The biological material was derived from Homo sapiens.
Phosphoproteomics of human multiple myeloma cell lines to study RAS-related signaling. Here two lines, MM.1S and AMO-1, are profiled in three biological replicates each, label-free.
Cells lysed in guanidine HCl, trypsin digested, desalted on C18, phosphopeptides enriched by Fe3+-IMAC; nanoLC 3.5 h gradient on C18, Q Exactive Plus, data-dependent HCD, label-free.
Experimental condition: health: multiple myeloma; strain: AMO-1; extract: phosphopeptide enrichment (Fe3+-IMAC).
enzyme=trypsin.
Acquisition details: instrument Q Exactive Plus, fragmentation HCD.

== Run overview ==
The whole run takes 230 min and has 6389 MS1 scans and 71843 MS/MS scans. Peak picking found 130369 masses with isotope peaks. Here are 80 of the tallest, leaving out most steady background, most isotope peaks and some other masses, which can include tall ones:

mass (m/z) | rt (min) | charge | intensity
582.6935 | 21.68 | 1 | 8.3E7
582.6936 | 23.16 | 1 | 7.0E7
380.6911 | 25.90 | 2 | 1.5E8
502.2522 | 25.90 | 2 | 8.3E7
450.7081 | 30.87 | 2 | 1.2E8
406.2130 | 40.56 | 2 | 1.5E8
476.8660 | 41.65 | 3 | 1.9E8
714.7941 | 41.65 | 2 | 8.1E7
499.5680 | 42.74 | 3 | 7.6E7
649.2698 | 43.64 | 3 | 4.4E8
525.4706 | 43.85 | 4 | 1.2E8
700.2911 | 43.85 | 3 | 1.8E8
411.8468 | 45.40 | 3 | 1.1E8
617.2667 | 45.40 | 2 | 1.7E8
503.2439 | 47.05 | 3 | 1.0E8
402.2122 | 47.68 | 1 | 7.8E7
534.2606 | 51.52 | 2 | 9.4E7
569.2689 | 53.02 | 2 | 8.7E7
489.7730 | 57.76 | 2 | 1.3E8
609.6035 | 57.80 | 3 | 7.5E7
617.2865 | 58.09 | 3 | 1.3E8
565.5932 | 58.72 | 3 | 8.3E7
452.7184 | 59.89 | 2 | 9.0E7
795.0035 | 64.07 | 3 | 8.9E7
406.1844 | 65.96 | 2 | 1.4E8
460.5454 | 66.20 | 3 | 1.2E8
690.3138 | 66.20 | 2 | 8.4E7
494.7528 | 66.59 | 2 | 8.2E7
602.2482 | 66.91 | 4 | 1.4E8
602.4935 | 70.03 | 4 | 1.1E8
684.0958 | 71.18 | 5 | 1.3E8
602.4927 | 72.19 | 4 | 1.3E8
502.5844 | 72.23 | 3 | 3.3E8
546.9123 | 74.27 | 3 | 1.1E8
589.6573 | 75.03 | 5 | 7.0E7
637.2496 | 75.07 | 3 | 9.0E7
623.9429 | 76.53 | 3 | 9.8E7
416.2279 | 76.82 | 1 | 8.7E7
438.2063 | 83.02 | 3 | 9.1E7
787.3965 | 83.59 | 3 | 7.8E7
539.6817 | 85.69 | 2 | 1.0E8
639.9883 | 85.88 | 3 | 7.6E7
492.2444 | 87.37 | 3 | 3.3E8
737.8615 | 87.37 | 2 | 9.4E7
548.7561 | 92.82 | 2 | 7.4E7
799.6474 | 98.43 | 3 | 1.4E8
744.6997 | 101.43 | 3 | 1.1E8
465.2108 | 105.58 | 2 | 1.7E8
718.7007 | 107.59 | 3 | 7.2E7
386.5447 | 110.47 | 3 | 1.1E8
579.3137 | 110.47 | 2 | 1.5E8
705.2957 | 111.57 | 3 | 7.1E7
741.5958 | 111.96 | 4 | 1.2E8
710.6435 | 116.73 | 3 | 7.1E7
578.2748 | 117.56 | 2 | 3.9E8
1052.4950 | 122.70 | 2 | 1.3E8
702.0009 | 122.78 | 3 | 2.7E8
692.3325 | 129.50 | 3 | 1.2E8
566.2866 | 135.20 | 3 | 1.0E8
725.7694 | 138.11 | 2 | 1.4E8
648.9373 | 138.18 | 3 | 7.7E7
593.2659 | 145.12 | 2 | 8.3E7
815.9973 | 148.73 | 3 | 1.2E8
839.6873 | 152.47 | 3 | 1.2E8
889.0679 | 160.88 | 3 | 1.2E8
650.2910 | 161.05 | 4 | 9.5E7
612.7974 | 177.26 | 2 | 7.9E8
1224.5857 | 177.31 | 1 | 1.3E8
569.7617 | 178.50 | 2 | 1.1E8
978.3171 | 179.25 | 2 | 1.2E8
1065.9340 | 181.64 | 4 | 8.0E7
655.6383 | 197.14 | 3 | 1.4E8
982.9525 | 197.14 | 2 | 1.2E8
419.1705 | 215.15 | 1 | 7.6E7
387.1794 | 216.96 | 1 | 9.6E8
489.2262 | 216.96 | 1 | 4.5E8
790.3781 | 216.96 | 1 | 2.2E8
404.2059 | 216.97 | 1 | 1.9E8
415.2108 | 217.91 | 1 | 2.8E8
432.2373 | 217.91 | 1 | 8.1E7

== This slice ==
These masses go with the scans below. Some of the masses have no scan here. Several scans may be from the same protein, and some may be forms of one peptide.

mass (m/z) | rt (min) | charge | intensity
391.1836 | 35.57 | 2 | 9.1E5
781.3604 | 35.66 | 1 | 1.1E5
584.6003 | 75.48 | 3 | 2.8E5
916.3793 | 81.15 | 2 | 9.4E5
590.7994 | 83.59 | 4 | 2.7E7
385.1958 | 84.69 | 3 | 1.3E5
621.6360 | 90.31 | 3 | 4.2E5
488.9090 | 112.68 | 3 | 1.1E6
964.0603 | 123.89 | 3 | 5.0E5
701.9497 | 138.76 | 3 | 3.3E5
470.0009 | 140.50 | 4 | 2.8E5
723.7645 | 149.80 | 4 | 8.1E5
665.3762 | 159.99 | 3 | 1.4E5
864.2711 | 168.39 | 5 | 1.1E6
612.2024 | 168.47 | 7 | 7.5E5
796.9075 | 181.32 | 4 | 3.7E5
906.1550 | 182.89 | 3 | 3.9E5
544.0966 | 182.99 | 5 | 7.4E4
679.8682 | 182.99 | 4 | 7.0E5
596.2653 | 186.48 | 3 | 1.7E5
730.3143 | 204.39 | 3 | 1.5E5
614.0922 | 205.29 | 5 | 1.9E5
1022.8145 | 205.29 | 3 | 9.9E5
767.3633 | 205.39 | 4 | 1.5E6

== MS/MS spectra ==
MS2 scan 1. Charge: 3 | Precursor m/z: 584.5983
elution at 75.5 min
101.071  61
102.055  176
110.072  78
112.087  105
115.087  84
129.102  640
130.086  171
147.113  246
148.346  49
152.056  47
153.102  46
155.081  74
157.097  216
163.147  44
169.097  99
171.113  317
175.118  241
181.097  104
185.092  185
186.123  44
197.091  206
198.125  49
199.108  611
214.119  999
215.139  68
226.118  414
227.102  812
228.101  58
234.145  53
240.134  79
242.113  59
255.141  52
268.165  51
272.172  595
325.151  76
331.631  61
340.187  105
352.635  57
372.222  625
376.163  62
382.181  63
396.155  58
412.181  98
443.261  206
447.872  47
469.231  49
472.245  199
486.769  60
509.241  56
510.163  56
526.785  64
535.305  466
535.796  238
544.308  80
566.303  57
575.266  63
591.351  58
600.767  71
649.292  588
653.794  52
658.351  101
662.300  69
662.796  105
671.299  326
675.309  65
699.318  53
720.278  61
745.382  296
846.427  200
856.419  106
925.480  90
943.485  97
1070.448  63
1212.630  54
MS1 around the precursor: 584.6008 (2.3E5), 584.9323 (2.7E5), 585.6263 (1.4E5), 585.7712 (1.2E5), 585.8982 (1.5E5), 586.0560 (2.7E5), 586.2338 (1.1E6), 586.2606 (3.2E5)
Marked peaks:
101.071  imm(Q)
129.102  y1-H2O
130.086  y1-NH3
147.113  y1
157.097  a2
185.092  b2
214.119  a3
242.113  b3
372.222  y3
412.181  b5-H3PO4
443.261  y4
472.245  y9^2
509.241  b6-H3PO4
510.163  b5
658.351  y6
745.382  y7
846.427  y8
925.480  y9-H2O
943.485  y9
Best hit: SPGST[Phospho]PTTPTSSQAPQK
Estimated probability: 0.50
Runners-up: SPGS[Phospho]TPTTPTSSQAPQK (0.30); SPGSTPTT[Phospho]PTSSQAPQK (0.10); SPGSTPT[Phospho]TPTSSQAPQK (0.05)
Too few site-determining ions to place the modification firmly.
Source protein: Nuclear pore complex protein Nup214 (NUP214, P35658)

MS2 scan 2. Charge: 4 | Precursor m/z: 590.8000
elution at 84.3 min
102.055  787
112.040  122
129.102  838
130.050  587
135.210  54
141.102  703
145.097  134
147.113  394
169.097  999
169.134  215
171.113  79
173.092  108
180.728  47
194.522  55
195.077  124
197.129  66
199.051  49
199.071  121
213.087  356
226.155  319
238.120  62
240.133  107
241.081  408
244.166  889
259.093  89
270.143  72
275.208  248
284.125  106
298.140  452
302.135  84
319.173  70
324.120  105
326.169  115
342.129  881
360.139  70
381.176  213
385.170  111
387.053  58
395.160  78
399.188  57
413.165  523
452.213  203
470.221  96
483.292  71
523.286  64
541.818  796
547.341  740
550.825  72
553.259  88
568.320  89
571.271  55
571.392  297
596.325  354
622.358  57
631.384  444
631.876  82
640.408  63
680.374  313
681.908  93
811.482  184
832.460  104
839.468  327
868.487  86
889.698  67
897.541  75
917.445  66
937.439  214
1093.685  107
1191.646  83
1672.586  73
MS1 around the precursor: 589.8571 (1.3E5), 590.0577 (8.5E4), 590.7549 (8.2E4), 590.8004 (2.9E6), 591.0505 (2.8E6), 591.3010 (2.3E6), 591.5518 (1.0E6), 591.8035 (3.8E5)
Marked peaks:
102.055  a1
129.102  y1-H2O
147.113  y1
226.155  y2-H2O
241.081  b2-H2O
244.166  y2
259.093  b2
868.487  y8-H2O
Best hit: EEPS[Phospho]PVKAEVAEKQATDVKPK
Estimated probability: 0.45
Runners-up: EEPSPVKAEVAEKQAT[Phospho]DVKPK (0.15); other (0.40)
Too few site-determining ions to place the modification firmly.
Source protein: Microtubule-associated protein 1B (MAP1B, P46821), if the peptide is right

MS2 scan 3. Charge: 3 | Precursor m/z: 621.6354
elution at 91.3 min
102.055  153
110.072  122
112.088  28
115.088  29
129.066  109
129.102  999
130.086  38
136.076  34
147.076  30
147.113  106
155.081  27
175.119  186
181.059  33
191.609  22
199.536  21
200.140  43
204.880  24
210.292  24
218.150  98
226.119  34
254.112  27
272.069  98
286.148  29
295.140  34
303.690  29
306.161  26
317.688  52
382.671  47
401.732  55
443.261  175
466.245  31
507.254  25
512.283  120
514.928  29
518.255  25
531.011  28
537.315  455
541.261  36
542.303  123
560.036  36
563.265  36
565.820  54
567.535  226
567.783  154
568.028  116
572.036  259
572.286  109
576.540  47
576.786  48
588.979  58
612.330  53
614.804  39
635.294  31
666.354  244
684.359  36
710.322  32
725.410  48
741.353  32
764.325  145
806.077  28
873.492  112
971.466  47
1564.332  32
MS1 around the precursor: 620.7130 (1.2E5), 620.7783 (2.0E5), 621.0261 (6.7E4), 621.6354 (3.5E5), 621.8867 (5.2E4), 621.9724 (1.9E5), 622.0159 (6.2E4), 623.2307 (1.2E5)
Marked peaks:
112.088  imm(R-NH3)
129.102  y1-H2O
130.086  y1-NH3
147.113  y1
200.140  y2-H2O
218.150  y2
317.688  b6-H3PO4^2
382.671  y7^2
401.732  b8-H3PO4^2
443.261  y4
512.283  y5-H3PO4
537.315  b5-H3PO4
565.820  y12-H3PO4^2
588.979  parent-H3PO4^3
614.804  y12^2
635.294  b5
666.354  y7-H3PO4
764.325  y7
873.492  b9-H3PO4
971.466  b9
Best hit: SPRIT[Phospho]PPAAKPGS[Phospho]PQAK
Estimated probability: 0.55
Runners-up: S[Phospho]PRITPPAAKPGS[Phospho]PQAK (0.45)
Too few site-determining ions to place the modification firmly.
Source protein: Nuclear pore complex protein Nup214 (NUP214, P35658)

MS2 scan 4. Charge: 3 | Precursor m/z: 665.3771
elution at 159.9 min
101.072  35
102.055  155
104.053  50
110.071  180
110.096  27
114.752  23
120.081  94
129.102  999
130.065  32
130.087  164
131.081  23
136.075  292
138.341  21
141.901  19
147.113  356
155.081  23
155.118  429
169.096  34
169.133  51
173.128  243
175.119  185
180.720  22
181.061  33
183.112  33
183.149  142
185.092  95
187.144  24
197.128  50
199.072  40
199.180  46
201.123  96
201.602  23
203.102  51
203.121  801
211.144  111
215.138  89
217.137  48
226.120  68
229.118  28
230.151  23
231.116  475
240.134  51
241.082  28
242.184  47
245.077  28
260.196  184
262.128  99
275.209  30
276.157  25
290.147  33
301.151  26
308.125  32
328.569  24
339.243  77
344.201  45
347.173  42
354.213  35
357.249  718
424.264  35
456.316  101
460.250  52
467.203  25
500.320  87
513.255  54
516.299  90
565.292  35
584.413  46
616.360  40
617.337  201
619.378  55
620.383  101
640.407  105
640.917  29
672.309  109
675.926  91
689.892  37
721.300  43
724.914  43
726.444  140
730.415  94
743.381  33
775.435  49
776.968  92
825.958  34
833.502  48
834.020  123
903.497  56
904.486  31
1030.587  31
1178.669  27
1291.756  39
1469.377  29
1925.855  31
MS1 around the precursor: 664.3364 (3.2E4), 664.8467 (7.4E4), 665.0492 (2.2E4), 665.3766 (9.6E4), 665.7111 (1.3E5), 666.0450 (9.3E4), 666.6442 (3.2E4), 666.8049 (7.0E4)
Marked peaks:
104.053  imm(M)
129.102  y1-H2O
130.087  y1-NH3
147.113  y1
203.121  a2
231.116  b2
242.184  y2-H2O
260.196  y2
344.201  b3
357.249  y3
456.316  y4
584.413  y5
617.337  b6
640.407  y13-H3PO4^2
675.926  y14-H3PO4^2
724.914  y14^2
726.444  y15-H3PO4^2
775.435  y15^2
776.968  y16-H3PO4^2
825.958  y16^2
Best hit: VMLTTAGGTKGT[Phospho]VIKVPLK
Estimated probability: 0.55
Runners-up: VMLTTAGGT[Phospho]KGTVIKVPLK (0.40)
Too few site-determining ions to place the modification firmly.
Source protein: Unconventional myosin-VI (MYO6, Q9UM54)

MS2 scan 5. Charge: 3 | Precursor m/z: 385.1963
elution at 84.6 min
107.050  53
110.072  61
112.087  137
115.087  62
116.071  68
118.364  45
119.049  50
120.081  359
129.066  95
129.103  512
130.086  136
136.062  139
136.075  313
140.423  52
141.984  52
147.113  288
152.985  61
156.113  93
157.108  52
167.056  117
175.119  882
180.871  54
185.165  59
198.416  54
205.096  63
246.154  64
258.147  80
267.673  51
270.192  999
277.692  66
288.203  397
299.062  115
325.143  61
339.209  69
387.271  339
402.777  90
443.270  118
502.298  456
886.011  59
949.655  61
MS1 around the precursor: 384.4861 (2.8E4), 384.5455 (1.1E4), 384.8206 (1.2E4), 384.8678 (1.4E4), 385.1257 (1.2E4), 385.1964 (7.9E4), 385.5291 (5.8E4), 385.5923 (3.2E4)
Marked peaks:
112.087  imm(R-NH3)
157.108  y1-H2O
175.119  y1
270.192  b2
288.203  y2
387.271  y3
502.298  y4
Best hit: RLS[Phospho]SQDVLR
Estimated probability: 0.65
Runners-up: RLSS[Phospho]QDVLR (0.30)
Too few site-determining ions to place the modification firmly.
Source protein: Histone acetyltransferase KAT6A (KAT6A, Q92794)

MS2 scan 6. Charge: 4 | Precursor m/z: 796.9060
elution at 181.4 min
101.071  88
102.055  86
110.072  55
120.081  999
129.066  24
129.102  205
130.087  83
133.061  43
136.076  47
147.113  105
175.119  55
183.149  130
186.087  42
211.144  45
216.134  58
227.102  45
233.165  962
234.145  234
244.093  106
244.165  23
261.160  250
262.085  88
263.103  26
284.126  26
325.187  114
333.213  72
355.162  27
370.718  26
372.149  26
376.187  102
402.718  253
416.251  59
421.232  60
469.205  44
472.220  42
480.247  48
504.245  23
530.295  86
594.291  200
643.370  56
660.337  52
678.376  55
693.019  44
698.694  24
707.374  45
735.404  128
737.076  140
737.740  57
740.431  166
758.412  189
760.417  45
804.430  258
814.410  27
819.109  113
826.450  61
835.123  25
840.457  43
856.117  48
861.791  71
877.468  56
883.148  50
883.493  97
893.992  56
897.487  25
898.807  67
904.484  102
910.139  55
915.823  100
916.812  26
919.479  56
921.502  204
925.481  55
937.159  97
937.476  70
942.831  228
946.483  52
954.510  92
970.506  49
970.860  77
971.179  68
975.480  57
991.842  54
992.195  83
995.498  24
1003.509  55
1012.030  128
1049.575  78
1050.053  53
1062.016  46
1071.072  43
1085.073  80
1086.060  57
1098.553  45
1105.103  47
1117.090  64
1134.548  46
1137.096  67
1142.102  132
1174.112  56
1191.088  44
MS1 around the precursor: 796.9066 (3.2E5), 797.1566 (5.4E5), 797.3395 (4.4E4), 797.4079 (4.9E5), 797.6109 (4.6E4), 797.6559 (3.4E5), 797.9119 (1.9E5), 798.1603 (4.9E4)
Marked peaks:
101.071  imm(Q)
102.055  imm(E)
120.081  imm(F)
129.102  y1-H2O
130.087  y1-NH3
147.113  y1
183.149  internal PI-CO
186.087  internal AN
211.144  internal PI
216.134  y2-H2O
233.165  a2
234.145  y2
244.093  internal DQ
261.160  b2
262.085  internal NM[Oxidation]
263.103  internal FD
284.126  internal PGE
325.187  internal PQV
333.213  y3
355.162  internal PGEA
370.718  y7-CH4SO^2
372.149  internal DQQ
376.187  b3
402.718  y7^2
416.251  y4-CH4SO
469.205  internal PGEAN
472.220  internal PINM[Oxidation]
480.247  y4
504.245  b4
530.295  y5-CH4SO
594.291  y5
707.374  y6
740.431  y7-CH4SO
758.412  y21^3
804.430  y7
814.410  b7-H3PO4
925.481  y17^2
975.480  y26^3
1049.575  b19-H3PO4^2
1085.073  b20-H3PO4^2
1098.553  b19^2
1142.102  b21-H3PO4^2
1191.088  b21^2
Best hit: LFDQQLS[Phospho]PGLRPRPQVPGEANPINM[Oxidation]VSK
Estimated probability: 0.99
Source protein: Phosphatidylinositol 3,4,5-trisphosphate 5-phosphatase 1 (INPP5D, Q92835)

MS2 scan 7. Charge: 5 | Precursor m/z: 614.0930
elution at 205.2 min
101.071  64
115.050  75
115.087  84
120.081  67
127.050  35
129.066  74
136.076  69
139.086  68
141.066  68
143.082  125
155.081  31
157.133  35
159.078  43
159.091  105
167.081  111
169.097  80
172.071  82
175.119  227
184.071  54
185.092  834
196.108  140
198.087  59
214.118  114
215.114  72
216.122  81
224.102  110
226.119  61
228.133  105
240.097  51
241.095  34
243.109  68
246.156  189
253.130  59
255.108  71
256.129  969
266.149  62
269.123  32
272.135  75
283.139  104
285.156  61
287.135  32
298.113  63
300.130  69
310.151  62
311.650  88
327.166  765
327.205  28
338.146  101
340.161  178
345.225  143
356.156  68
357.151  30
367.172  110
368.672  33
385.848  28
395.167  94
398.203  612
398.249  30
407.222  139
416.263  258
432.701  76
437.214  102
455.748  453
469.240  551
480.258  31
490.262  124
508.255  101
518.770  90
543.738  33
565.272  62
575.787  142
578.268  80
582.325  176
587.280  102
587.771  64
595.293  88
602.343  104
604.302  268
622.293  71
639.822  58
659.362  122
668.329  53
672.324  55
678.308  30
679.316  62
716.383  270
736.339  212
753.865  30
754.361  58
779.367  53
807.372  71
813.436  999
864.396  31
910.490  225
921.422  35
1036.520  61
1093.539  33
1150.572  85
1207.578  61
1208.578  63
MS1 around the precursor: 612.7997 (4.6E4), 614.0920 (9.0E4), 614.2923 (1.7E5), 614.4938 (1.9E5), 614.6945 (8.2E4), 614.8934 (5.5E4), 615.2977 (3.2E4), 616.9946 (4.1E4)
Marked peaks:
101.071  internal GA-CO
115.050  internal GG
115.087  internal AA-CO
129.066  internal GA
141.066  internal GT-H2O
143.082  internal AA
155.081  internal PG
159.078  internal GT
159.091  imm(W)
167.081  b2-H2O
169.097  internal PA
172.071  internal GGG
175.119  y1
185.092  b2
214.118  internal AAA
226.119  internal PAG
228.133  a3
243.109  internal AGGG
246.156  y2
256.129  b3
266.149  internal PPA
283.139  internal PAGG
285.156  internal AAAA
287.135  internal GAGT
327.166  b4
327.205  internal AAAL
340.161  internal PAGGG
345.225  y3
398.203  b5
398.249  y4-H2O
407.222  y8^2
416.263  y4
437.214  internal PPAGGG
455.748  y9^2
469.240  b6
490.262  y10-H3PO4^2
518.770  y11-H3PO4^2
575.787  y13-H3PO4^2
582.325  b7
602.343  y5
604.302  y14-H3PO4^2
639.822  y15-H3PO4^2
659.362  y6
668.329  y16-H3PO4^2
716.383  y7
753.865  y19-H3PO4^2
813.436  y8
910.490  y9
1150.572  y13-H3PO4
Best hit: [Acetyl]-AAAAAALSGAGTPPAGGGAGGGGAGGGGS[Phospho]PPGGWAVAR
Estimated probability: 0.99
Source protein: Forkhead box protein K2 (FOXK2, Q01167)

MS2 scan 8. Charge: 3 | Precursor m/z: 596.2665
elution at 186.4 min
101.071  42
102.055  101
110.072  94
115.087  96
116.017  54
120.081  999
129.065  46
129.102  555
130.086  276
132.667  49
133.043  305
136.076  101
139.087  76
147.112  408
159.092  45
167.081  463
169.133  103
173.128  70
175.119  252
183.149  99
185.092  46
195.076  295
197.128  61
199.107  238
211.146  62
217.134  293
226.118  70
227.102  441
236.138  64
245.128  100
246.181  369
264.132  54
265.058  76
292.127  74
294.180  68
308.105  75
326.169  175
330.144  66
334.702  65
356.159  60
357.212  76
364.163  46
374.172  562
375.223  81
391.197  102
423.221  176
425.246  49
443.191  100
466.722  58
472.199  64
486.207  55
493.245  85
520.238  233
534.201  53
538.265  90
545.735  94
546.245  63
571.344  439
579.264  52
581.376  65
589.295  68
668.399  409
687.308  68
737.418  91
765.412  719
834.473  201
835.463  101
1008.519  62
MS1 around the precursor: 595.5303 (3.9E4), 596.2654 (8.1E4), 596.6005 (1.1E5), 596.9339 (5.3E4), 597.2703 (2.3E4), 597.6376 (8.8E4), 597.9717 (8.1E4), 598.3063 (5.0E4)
Marked peaks:
102.055  imm(E)
120.081  imm(F)
129.102  y1-H2O
130.086  y1-NH3
133.043  imm(C(cam))
147.112  y1
167.081  internal SP-H2O
169.133  internal PV-CO
185.092  internal SP
197.128  internal PV
199.107  internal PE-CO
217.134  a2
227.102  internal PE
245.128  b2
246.181  y2
265.058  internal PS[Phospho]
294.180  internal PPV
308.105  internal FC[Carbamidomethyl]
326.169  internal PVE
334.702  y6^2
356.159  b3-H2O
357.212  y3-H2O
374.172  b3
375.223  y3
423.221  internal PPVE
466.722  y8^2
534.201  internal PEFC[Carbamidomethyl]
571.344  y5
668.399  y6
737.418  y7-H3PO4
834.473  y8-H3PO4
Best hit: FPEFC[Carbamidomethyl]SSPS[Phospho]PPVEVK
Estimated probability: 0.85
Runners-up: FPEFC[Carbamidomethyl]SS[Phospho]PSPPVEVK (0.10)
Too few site-determining ions to place the modification firmly.
Source protein: Integrator complex subunit 3 (INTS3, Q68E01)

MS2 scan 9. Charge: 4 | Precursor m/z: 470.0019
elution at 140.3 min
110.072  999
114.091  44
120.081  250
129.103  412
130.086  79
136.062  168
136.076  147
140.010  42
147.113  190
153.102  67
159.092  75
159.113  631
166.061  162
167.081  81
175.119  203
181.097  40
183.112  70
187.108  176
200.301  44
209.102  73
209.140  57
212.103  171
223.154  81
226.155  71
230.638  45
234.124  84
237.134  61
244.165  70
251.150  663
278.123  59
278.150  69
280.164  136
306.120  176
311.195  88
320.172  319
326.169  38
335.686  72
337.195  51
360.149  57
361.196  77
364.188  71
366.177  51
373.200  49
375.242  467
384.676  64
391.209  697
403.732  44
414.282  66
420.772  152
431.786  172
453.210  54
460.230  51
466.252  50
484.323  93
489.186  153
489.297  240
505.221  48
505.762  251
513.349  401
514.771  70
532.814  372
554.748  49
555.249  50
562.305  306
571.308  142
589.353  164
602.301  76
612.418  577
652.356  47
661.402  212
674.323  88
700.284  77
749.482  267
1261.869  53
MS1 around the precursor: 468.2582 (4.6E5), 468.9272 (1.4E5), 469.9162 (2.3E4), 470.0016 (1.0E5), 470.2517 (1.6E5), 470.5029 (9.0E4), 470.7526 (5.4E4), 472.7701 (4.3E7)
Marked peaks: no assignments
Best hit: no peptide assigned

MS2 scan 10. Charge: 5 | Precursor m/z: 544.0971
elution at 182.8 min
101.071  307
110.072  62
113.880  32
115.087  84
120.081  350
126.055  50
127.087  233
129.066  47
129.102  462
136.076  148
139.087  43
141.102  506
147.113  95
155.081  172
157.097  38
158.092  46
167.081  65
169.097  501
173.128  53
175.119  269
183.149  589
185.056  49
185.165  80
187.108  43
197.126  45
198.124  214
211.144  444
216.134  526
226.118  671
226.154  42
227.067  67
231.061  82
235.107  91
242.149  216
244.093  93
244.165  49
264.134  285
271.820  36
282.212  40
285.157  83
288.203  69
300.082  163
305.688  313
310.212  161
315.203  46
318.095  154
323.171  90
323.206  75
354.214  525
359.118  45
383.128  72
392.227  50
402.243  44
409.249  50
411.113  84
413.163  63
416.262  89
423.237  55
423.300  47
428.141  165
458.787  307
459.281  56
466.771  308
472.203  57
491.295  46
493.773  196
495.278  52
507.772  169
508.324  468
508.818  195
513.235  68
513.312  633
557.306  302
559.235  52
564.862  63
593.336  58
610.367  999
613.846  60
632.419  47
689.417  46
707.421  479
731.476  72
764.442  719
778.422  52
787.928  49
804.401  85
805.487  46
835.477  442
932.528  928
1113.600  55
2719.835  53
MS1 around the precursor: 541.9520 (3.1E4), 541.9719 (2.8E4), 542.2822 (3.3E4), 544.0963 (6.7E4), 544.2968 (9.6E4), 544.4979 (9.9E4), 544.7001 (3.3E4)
Marked peaks:
101.071  imm(Q)
127.087  internal GP-CO
129.066  internal AG
141.102  internal PA-CO
155.081  internal GP
158.092  y1-NH3
169.097  internal PA
175.119  y1
183.149  internal PI-CO
197.126  internal VP
198.124  b2-H2O
211.144  internal PI
216.134  b2
226.118  internal PQ
226.154  internal PK
231.061  internal DD
242.149  internal IQ
244.093  internal QD
285.157  b3-H3PO4
288.203  y2
300.082  internal DDS-H2O
305.688  y5^2
310.212  internal VPI
318.095  internal DDS
323.171  internal PPQ
323.206  internal PPK
354.214  y6^2
359.118  internal QDD
383.128  b3
402.243  b8-H3PO4^2
416.262  y3
458.787  b9-H3PO4^2
466.771  y9^2
472.203  internal IQDD
507.772  b9^2
508.324  b10-H3PO4^2
513.312  y4
557.306  b10^2
564.862  b11-H3PO4^2
593.336  y5-NH3
610.367  y5
613.846  b11^2
707.421  y6
764.442  y7
804.401  b7
835.477  y8
932.528  y9
1113.600  b10
Best hit: SKS[Phospho]PPKVPIVIQDDSLPAGPPPQIR
Estimated probability: 0.95
Source protein: SUZ RNA-binding domain-containing (SZRD1, Q7Z422)

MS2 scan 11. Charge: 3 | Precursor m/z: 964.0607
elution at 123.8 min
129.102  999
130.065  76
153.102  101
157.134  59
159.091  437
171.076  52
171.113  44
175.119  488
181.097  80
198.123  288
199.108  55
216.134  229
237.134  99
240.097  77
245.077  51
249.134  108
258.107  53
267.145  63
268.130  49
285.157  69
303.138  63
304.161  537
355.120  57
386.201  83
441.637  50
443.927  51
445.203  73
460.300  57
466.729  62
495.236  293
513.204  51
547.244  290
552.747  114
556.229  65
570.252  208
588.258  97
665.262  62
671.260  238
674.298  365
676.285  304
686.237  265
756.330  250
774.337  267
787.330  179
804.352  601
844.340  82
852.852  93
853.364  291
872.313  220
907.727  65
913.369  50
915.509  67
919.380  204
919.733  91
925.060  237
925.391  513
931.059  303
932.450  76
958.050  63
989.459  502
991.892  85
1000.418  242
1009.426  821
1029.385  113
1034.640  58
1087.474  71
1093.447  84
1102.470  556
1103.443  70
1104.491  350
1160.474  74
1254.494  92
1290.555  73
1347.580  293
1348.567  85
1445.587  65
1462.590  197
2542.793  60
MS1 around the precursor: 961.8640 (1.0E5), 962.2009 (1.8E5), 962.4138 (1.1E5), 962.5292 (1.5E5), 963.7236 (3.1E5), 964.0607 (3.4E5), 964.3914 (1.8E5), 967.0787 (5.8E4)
Marked peaks:
159.091  imm(W)
175.119  y1
198.123  b2-H2O
199.108  b2-NH3
216.134  b2
240.097  internal QE-H2O
258.107  internal QE
285.157  b3-H3PO4
304.161  y2
386.201  b4-H3PO4
466.729  y7^2
495.236  y8^2
547.244  y4
552.747  y9^2
588.258  b6-H3PO4
671.260  internal PTDNQD
674.298  y11^2
676.285  y5
686.237  b6
774.337  b7-H3PO4
787.330  y6-NH3
804.352  y6
844.340  b15-H3PO4^2
852.852  y14^2
872.313  b7
931.059  parent-H3PO4^3
932.450  y7
958.050  parent-NH3^3
989.459  y8
1000.418  y17-H2O^2
1009.426  y17^2
1087.474  b10-H3PO4
1093.447  y18-H2O^2
1102.470  y18^2
1104.491  y9
1290.555  y10
1347.580  y11
1445.587  y12-NH3
1462.590  y12
Best hit: KSS[Phospho]TSDWPTDNQDGWDGKQENEER with an M+1 precursor
Estimated probability: 0.60
Runners-up: KSSTS[Phospho]DWPTDNQDGWDGKQENEER with an M+1 precursor (0.15); KSST[Phospho]SDWPTDNQDGWDGKQENEER with an M+1 precursor (0.15)
Too few site-determining ions to place the modification firmly.
Source protein: Histone acetyltransferase KAT6A (KAT6A, Q92794)

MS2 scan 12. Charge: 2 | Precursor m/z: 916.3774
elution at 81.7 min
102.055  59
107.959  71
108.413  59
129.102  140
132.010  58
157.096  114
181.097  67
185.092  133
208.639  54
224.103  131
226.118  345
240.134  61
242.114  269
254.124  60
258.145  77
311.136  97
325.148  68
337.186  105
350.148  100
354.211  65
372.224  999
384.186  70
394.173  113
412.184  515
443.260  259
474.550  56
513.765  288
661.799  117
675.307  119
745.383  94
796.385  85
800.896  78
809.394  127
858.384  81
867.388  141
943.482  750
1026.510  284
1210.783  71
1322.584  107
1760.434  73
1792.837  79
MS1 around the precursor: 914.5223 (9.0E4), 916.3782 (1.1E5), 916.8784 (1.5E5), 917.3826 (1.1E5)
Marked peaks:
129.102  y1-H2O
157.096  a2
185.092  b2
224.103  b3-H2O
226.118  internal PQ
242.114  b3
258.145  y2-NH3
311.136  b4-H3PO4
354.211  y3-H2O
372.224  y3
384.186  internal SQAP
412.184  b5-H3PO4
443.260  y4
513.765  y10-H3PO4^2
661.799  y12^2
745.383  y7
867.388  parent-H3PO4^2
943.482  y9
1026.510  y10-H3PO4
Best hit: SPGS[Phospho]TPTT[Phospho]PTSSQAPQK
Estimated probability: 0.55
Runners-up: SPGST[Phospho]PTT[Phospho]PTSSQAPQK (0.40)
Too few site-determining ions to place the modification firmly.
Source protein: Nuclear pore complex protein Nup214 (NUP214, P35658)

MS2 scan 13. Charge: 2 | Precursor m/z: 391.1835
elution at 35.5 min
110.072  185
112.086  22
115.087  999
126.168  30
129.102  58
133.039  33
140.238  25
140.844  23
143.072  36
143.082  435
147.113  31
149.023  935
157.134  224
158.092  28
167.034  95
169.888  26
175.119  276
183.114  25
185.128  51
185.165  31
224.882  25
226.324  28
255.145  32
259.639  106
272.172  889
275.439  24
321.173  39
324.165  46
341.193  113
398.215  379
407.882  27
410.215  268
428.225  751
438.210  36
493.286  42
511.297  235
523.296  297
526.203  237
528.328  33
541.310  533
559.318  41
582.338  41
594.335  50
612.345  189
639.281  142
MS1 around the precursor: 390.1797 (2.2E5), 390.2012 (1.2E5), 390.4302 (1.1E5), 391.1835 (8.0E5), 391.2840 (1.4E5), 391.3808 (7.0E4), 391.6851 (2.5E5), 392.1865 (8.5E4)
Marked peaks:
112.086  imm(R-NH3)
115.087  a2
143.082  b2
157.134  internal AL-CO
158.092  y1-NH3
175.119  y1
185.128  internal AL
255.145  y2-NH3
272.172  y2
341.193  y3-H3PO4
428.225  y4-H3PO4
526.203  y4
541.310  y5-H3PO4
612.345  y6-H3PO4
639.281  y5
Best hit: AALSS[Phospho]PR
Estimated probability: 0.95
Source protein: Integrator complex subunit 3 (INTS3, Q68E01)

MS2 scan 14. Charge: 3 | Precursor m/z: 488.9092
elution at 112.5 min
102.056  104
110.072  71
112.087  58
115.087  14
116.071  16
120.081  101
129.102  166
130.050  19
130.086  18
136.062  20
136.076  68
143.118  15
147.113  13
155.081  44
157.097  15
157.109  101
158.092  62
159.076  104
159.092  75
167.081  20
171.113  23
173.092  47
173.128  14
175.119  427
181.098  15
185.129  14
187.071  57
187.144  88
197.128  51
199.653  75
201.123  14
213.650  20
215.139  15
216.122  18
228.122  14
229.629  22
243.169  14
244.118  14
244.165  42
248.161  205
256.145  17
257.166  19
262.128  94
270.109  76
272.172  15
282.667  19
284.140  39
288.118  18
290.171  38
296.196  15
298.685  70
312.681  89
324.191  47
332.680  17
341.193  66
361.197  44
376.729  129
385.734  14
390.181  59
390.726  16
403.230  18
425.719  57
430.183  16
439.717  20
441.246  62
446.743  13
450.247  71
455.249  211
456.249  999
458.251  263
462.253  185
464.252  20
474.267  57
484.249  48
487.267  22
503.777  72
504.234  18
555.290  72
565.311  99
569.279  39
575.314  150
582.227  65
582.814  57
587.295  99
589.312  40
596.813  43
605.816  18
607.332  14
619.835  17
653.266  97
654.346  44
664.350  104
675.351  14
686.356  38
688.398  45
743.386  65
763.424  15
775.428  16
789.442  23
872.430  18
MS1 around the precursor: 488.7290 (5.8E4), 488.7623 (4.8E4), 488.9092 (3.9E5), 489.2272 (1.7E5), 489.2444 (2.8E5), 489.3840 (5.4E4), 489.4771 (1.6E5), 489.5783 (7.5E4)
Marked peaks:
102.056  imm(E)
112.087  imm(R-NH3)
129.102  internal GV-CO
157.097  internal GV
157.109  b2^2
158.092  y1-NH3
159.076  internal EG-CO
159.092  imm(W)
175.119  y1
187.071  internal EG
213.650  b3^2
229.629  y3^2
248.161  b4-H3PO4^2
256.145  internal PW-CO
284.140  internal PW
312.681  b5-H3PO4^2
341.193  b6-H3PO4^2
361.197  y2
390.181  b6^2
390.726  b7-H3PO4^2
439.717  b7^2
455.249  b8-H3PO4^2
456.249  parent-H3PO4^3
458.251  y3
503.777  b9-H3PO4^2
504.234  b8^2
569.279  y4-H2O
587.295  y4
596.813  b10-H3PO4^2
605.816  y10-H3PO4^2
686.356  y5
743.386  y6
872.430  y7
Best hit: RRLS[Phospho]EGVEPWR
Estimated probability: 0.99
Source protein: Histone acetyltransferase KAT6A (KAT6A, Q92794)

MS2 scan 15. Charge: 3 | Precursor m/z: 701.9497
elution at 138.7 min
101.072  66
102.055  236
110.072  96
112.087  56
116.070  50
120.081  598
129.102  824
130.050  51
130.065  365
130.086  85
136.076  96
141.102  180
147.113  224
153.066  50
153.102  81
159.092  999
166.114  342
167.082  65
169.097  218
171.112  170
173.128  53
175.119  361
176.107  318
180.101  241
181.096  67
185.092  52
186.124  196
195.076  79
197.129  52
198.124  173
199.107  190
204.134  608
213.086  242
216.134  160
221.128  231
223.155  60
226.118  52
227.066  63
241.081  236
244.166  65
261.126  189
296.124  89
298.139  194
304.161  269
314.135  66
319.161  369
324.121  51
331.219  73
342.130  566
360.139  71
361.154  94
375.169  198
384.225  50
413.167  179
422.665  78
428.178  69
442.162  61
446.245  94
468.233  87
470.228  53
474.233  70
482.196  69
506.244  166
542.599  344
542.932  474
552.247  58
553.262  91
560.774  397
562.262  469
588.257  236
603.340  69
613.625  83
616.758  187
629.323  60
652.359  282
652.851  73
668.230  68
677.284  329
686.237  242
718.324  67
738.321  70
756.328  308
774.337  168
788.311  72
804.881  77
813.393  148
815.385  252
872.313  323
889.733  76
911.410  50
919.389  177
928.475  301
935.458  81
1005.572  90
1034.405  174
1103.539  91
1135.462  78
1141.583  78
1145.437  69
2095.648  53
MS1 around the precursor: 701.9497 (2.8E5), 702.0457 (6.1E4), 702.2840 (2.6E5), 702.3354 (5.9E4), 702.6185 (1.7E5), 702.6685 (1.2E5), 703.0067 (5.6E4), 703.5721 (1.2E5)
Marked peaks:
101.072  imm(Q)
129.102  y1-H2O
130.086  y1-NH3
147.113  y1
159.092  imm(W)
186.124  y2-H2O
198.124  b2-H2O
199.107  b2-NH3
204.134  y2
216.134  b2
296.124  internal PTD-H2O
314.135  internal PTD
319.161  y3
428.178  internal PTDN
562.262  y5
588.257  b6-H3PO4
616.758  y11^2
668.230  b6-H2O
677.284  y6
686.237  b6
774.337  b7-H3PO4
788.311  y7-NH3
872.313  b7
919.389  y8
1034.405  y9
1135.462  y10
Best hit: KSS[Phospho]TSDWPTDNQDGWDGK
Estimated probability: 0.55
Runners-up: KSST[Phospho]SDWPTDNQDGWDGK (0.20); KSSTS[Phospho]DWPTDNQDGWDGK (0.20)
Too few site-determining ions to place the modification firmly.
Source protein: Histone acetyltransferase KAT6A (KAT6A, Q92794)

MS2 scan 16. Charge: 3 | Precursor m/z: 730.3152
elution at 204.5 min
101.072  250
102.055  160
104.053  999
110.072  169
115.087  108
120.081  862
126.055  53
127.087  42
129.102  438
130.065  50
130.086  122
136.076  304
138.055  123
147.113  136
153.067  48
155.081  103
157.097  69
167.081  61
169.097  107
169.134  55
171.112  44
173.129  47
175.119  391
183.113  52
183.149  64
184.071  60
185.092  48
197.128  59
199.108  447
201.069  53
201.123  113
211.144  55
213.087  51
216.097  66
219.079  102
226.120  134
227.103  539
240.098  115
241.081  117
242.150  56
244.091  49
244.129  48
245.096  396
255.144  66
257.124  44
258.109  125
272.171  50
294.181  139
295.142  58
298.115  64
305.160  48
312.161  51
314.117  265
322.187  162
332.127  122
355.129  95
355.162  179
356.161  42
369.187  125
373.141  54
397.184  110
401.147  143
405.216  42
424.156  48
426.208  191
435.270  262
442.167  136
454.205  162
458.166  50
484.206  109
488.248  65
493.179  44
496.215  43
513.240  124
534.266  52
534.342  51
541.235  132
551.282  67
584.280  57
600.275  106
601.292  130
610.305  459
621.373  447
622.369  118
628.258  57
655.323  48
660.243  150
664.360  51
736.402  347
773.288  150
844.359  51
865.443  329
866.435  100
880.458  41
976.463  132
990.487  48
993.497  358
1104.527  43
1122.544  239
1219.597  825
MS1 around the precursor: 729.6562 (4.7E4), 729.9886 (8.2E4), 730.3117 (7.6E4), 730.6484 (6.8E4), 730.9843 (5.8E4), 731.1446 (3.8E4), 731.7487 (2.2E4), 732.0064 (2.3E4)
Marked peaks:
101.072  imm(Q)
102.055  imm(E)
104.053  imm(M)
120.081  imm(F)
129.102  internal GV-CO
157.097  internal GV
169.134  internal VP-CO
175.119  y1
197.128  internal VP
199.108  internal PE-CO
201.069  internal MS-H2O
219.079  internal MS
227.103  internal PE
240.098  internal EQ-H2O
245.096  b2
258.109  internal EQ
305.160  y2-NH3
314.117  b3-H2O
322.187  y2
332.127  b3
355.162  internal PEQ
401.147  b4-H2O
435.270  y3
458.166  b5-H2O
484.206  internal PEQE
488.248  y8-H2O^2
534.342  y4
601.292  y10-H2O^2
610.305  y10^2
621.373  y5
736.402  y6
773.288  b10-H3PO4
865.443  y7
976.463  y8-NH3
993.497  y8
1104.527  y9-H2O
1122.544  y9
1219.597  y10
Best hit: [Acetyl]-AMSSGGS[Phospho]GGGVPEQEDSVLFR
Estimated probability: 0.55
Runners-up: [Acetyl]-AMSS[Phospho]GGSGGGVPEQEDSVLFR (0.35); [Acetyl]-AMS[Phospho]SGGSGGGVPEQEDSVLFR (0.10)
Too few site-determining ions to place the modification firmly.
Source protein: Survival motor neuron protein (SMN1, Q16637)

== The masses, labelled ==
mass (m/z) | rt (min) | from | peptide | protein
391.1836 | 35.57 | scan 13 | AALSS[Phospho]PR | INTS3
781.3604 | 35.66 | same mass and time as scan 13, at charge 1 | AALSS[Phospho]PR | INTS3
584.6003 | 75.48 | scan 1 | SPGST[Phospho]PTTPTSSQAPQK (site uncertain) | NUP214
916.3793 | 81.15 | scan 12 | SPGS[Phospho]TPTT[Phospho]PTSSQAPQK (site uncertain) | NUP214
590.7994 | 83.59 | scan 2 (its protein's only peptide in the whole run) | EEPS[Phospho]PVKAEVAEKQATDVKPK (only a guess) | MAP1B, if the peptide is right (rests on one peptide)
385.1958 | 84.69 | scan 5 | RLS[Phospho]SQDVLR (site uncertain) | KAT6A
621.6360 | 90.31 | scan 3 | SPRIT[Phospho]PPAAKPGS[Phospho]PQAK (site uncertain) | NUP214
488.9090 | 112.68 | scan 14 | RRLS[Phospho]EGVEPWR | KAT6A
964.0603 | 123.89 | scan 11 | KSS[Phospho]TSDWPTDNQDGWDGKQENEER with an M+1 precursor (site uncertain) | KAT6A
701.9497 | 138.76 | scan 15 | KSS[Phospho]TSDWPTDNQDGWDGK (site uncertain) | KAT6A
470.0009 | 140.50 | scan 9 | no label | -
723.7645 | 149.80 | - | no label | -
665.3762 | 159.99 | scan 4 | VMLTTAGGTKGT[Phospho]VIKVPLK (site uncertain) | MYO6
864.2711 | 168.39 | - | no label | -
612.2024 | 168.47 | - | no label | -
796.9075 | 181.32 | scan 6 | LFDQQLS[Phospho]PGLRPRPQVPGEANPINM[Oxidation]VSK | INPP5D
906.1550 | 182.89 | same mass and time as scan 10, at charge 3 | SKS[Phospho]PPKVPIVIQDDSLPAGPPPQIR | SZRD1
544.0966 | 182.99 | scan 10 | SKS[Phospho]PPKVPIVIQDDSLPAGPPPQIR | SZRD1
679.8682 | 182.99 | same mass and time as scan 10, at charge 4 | SKS[Phospho]PPKVPIVIQDDSLPAGPPPQIR | SZRD1
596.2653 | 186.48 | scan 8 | FPEFC[Carbamidomethyl]SSPS[Phospho]PPVEVK (site uncertain) | INTS3
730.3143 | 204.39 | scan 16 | [Acetyl]-AMSSGGS[Phospho]GGGVPEQEDSVLFR (site uncertain) | SMN1
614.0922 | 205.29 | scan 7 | [Acetyl]-AAAAAALSGAGTPPAGGGAGGGGAGGGGS[Phospho]PPGGWAVAR | FOXK2
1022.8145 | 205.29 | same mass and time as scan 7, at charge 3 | [Acetyl]-AAAAAALSGAGTPPAGGGAGGGGAGGGGS[Phospho]PPGGWAVAR | FOXK2
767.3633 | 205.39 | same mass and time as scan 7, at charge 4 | [Acetyl]-AAAAAALSGAGTPPAGGGAGGGGAGGGGS[Phospho]PPGGWAVAR | FOXK2

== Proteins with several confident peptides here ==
- Scans 1, 3 and 12: 2 peptides of Nuclear pore complex protein Nup214 (NUP214, P35658). These scans cover residues 430-446 and 666-682 of its 2090 residues.
- Scans 5, 11, 14 and 15: 4 peptides of Histone acetyltransferase KAT6A (KAT6A, Q92794). These scans cover residues 446-469, 938-948 and 1087-1095 of its 2004 residues.
- Scans 8 and 13: 2 peptides of Integrator complex subunit 3 (INTS3, Q68E01). These scans cover residues 494-508 and 991-997 of its 1043 residues.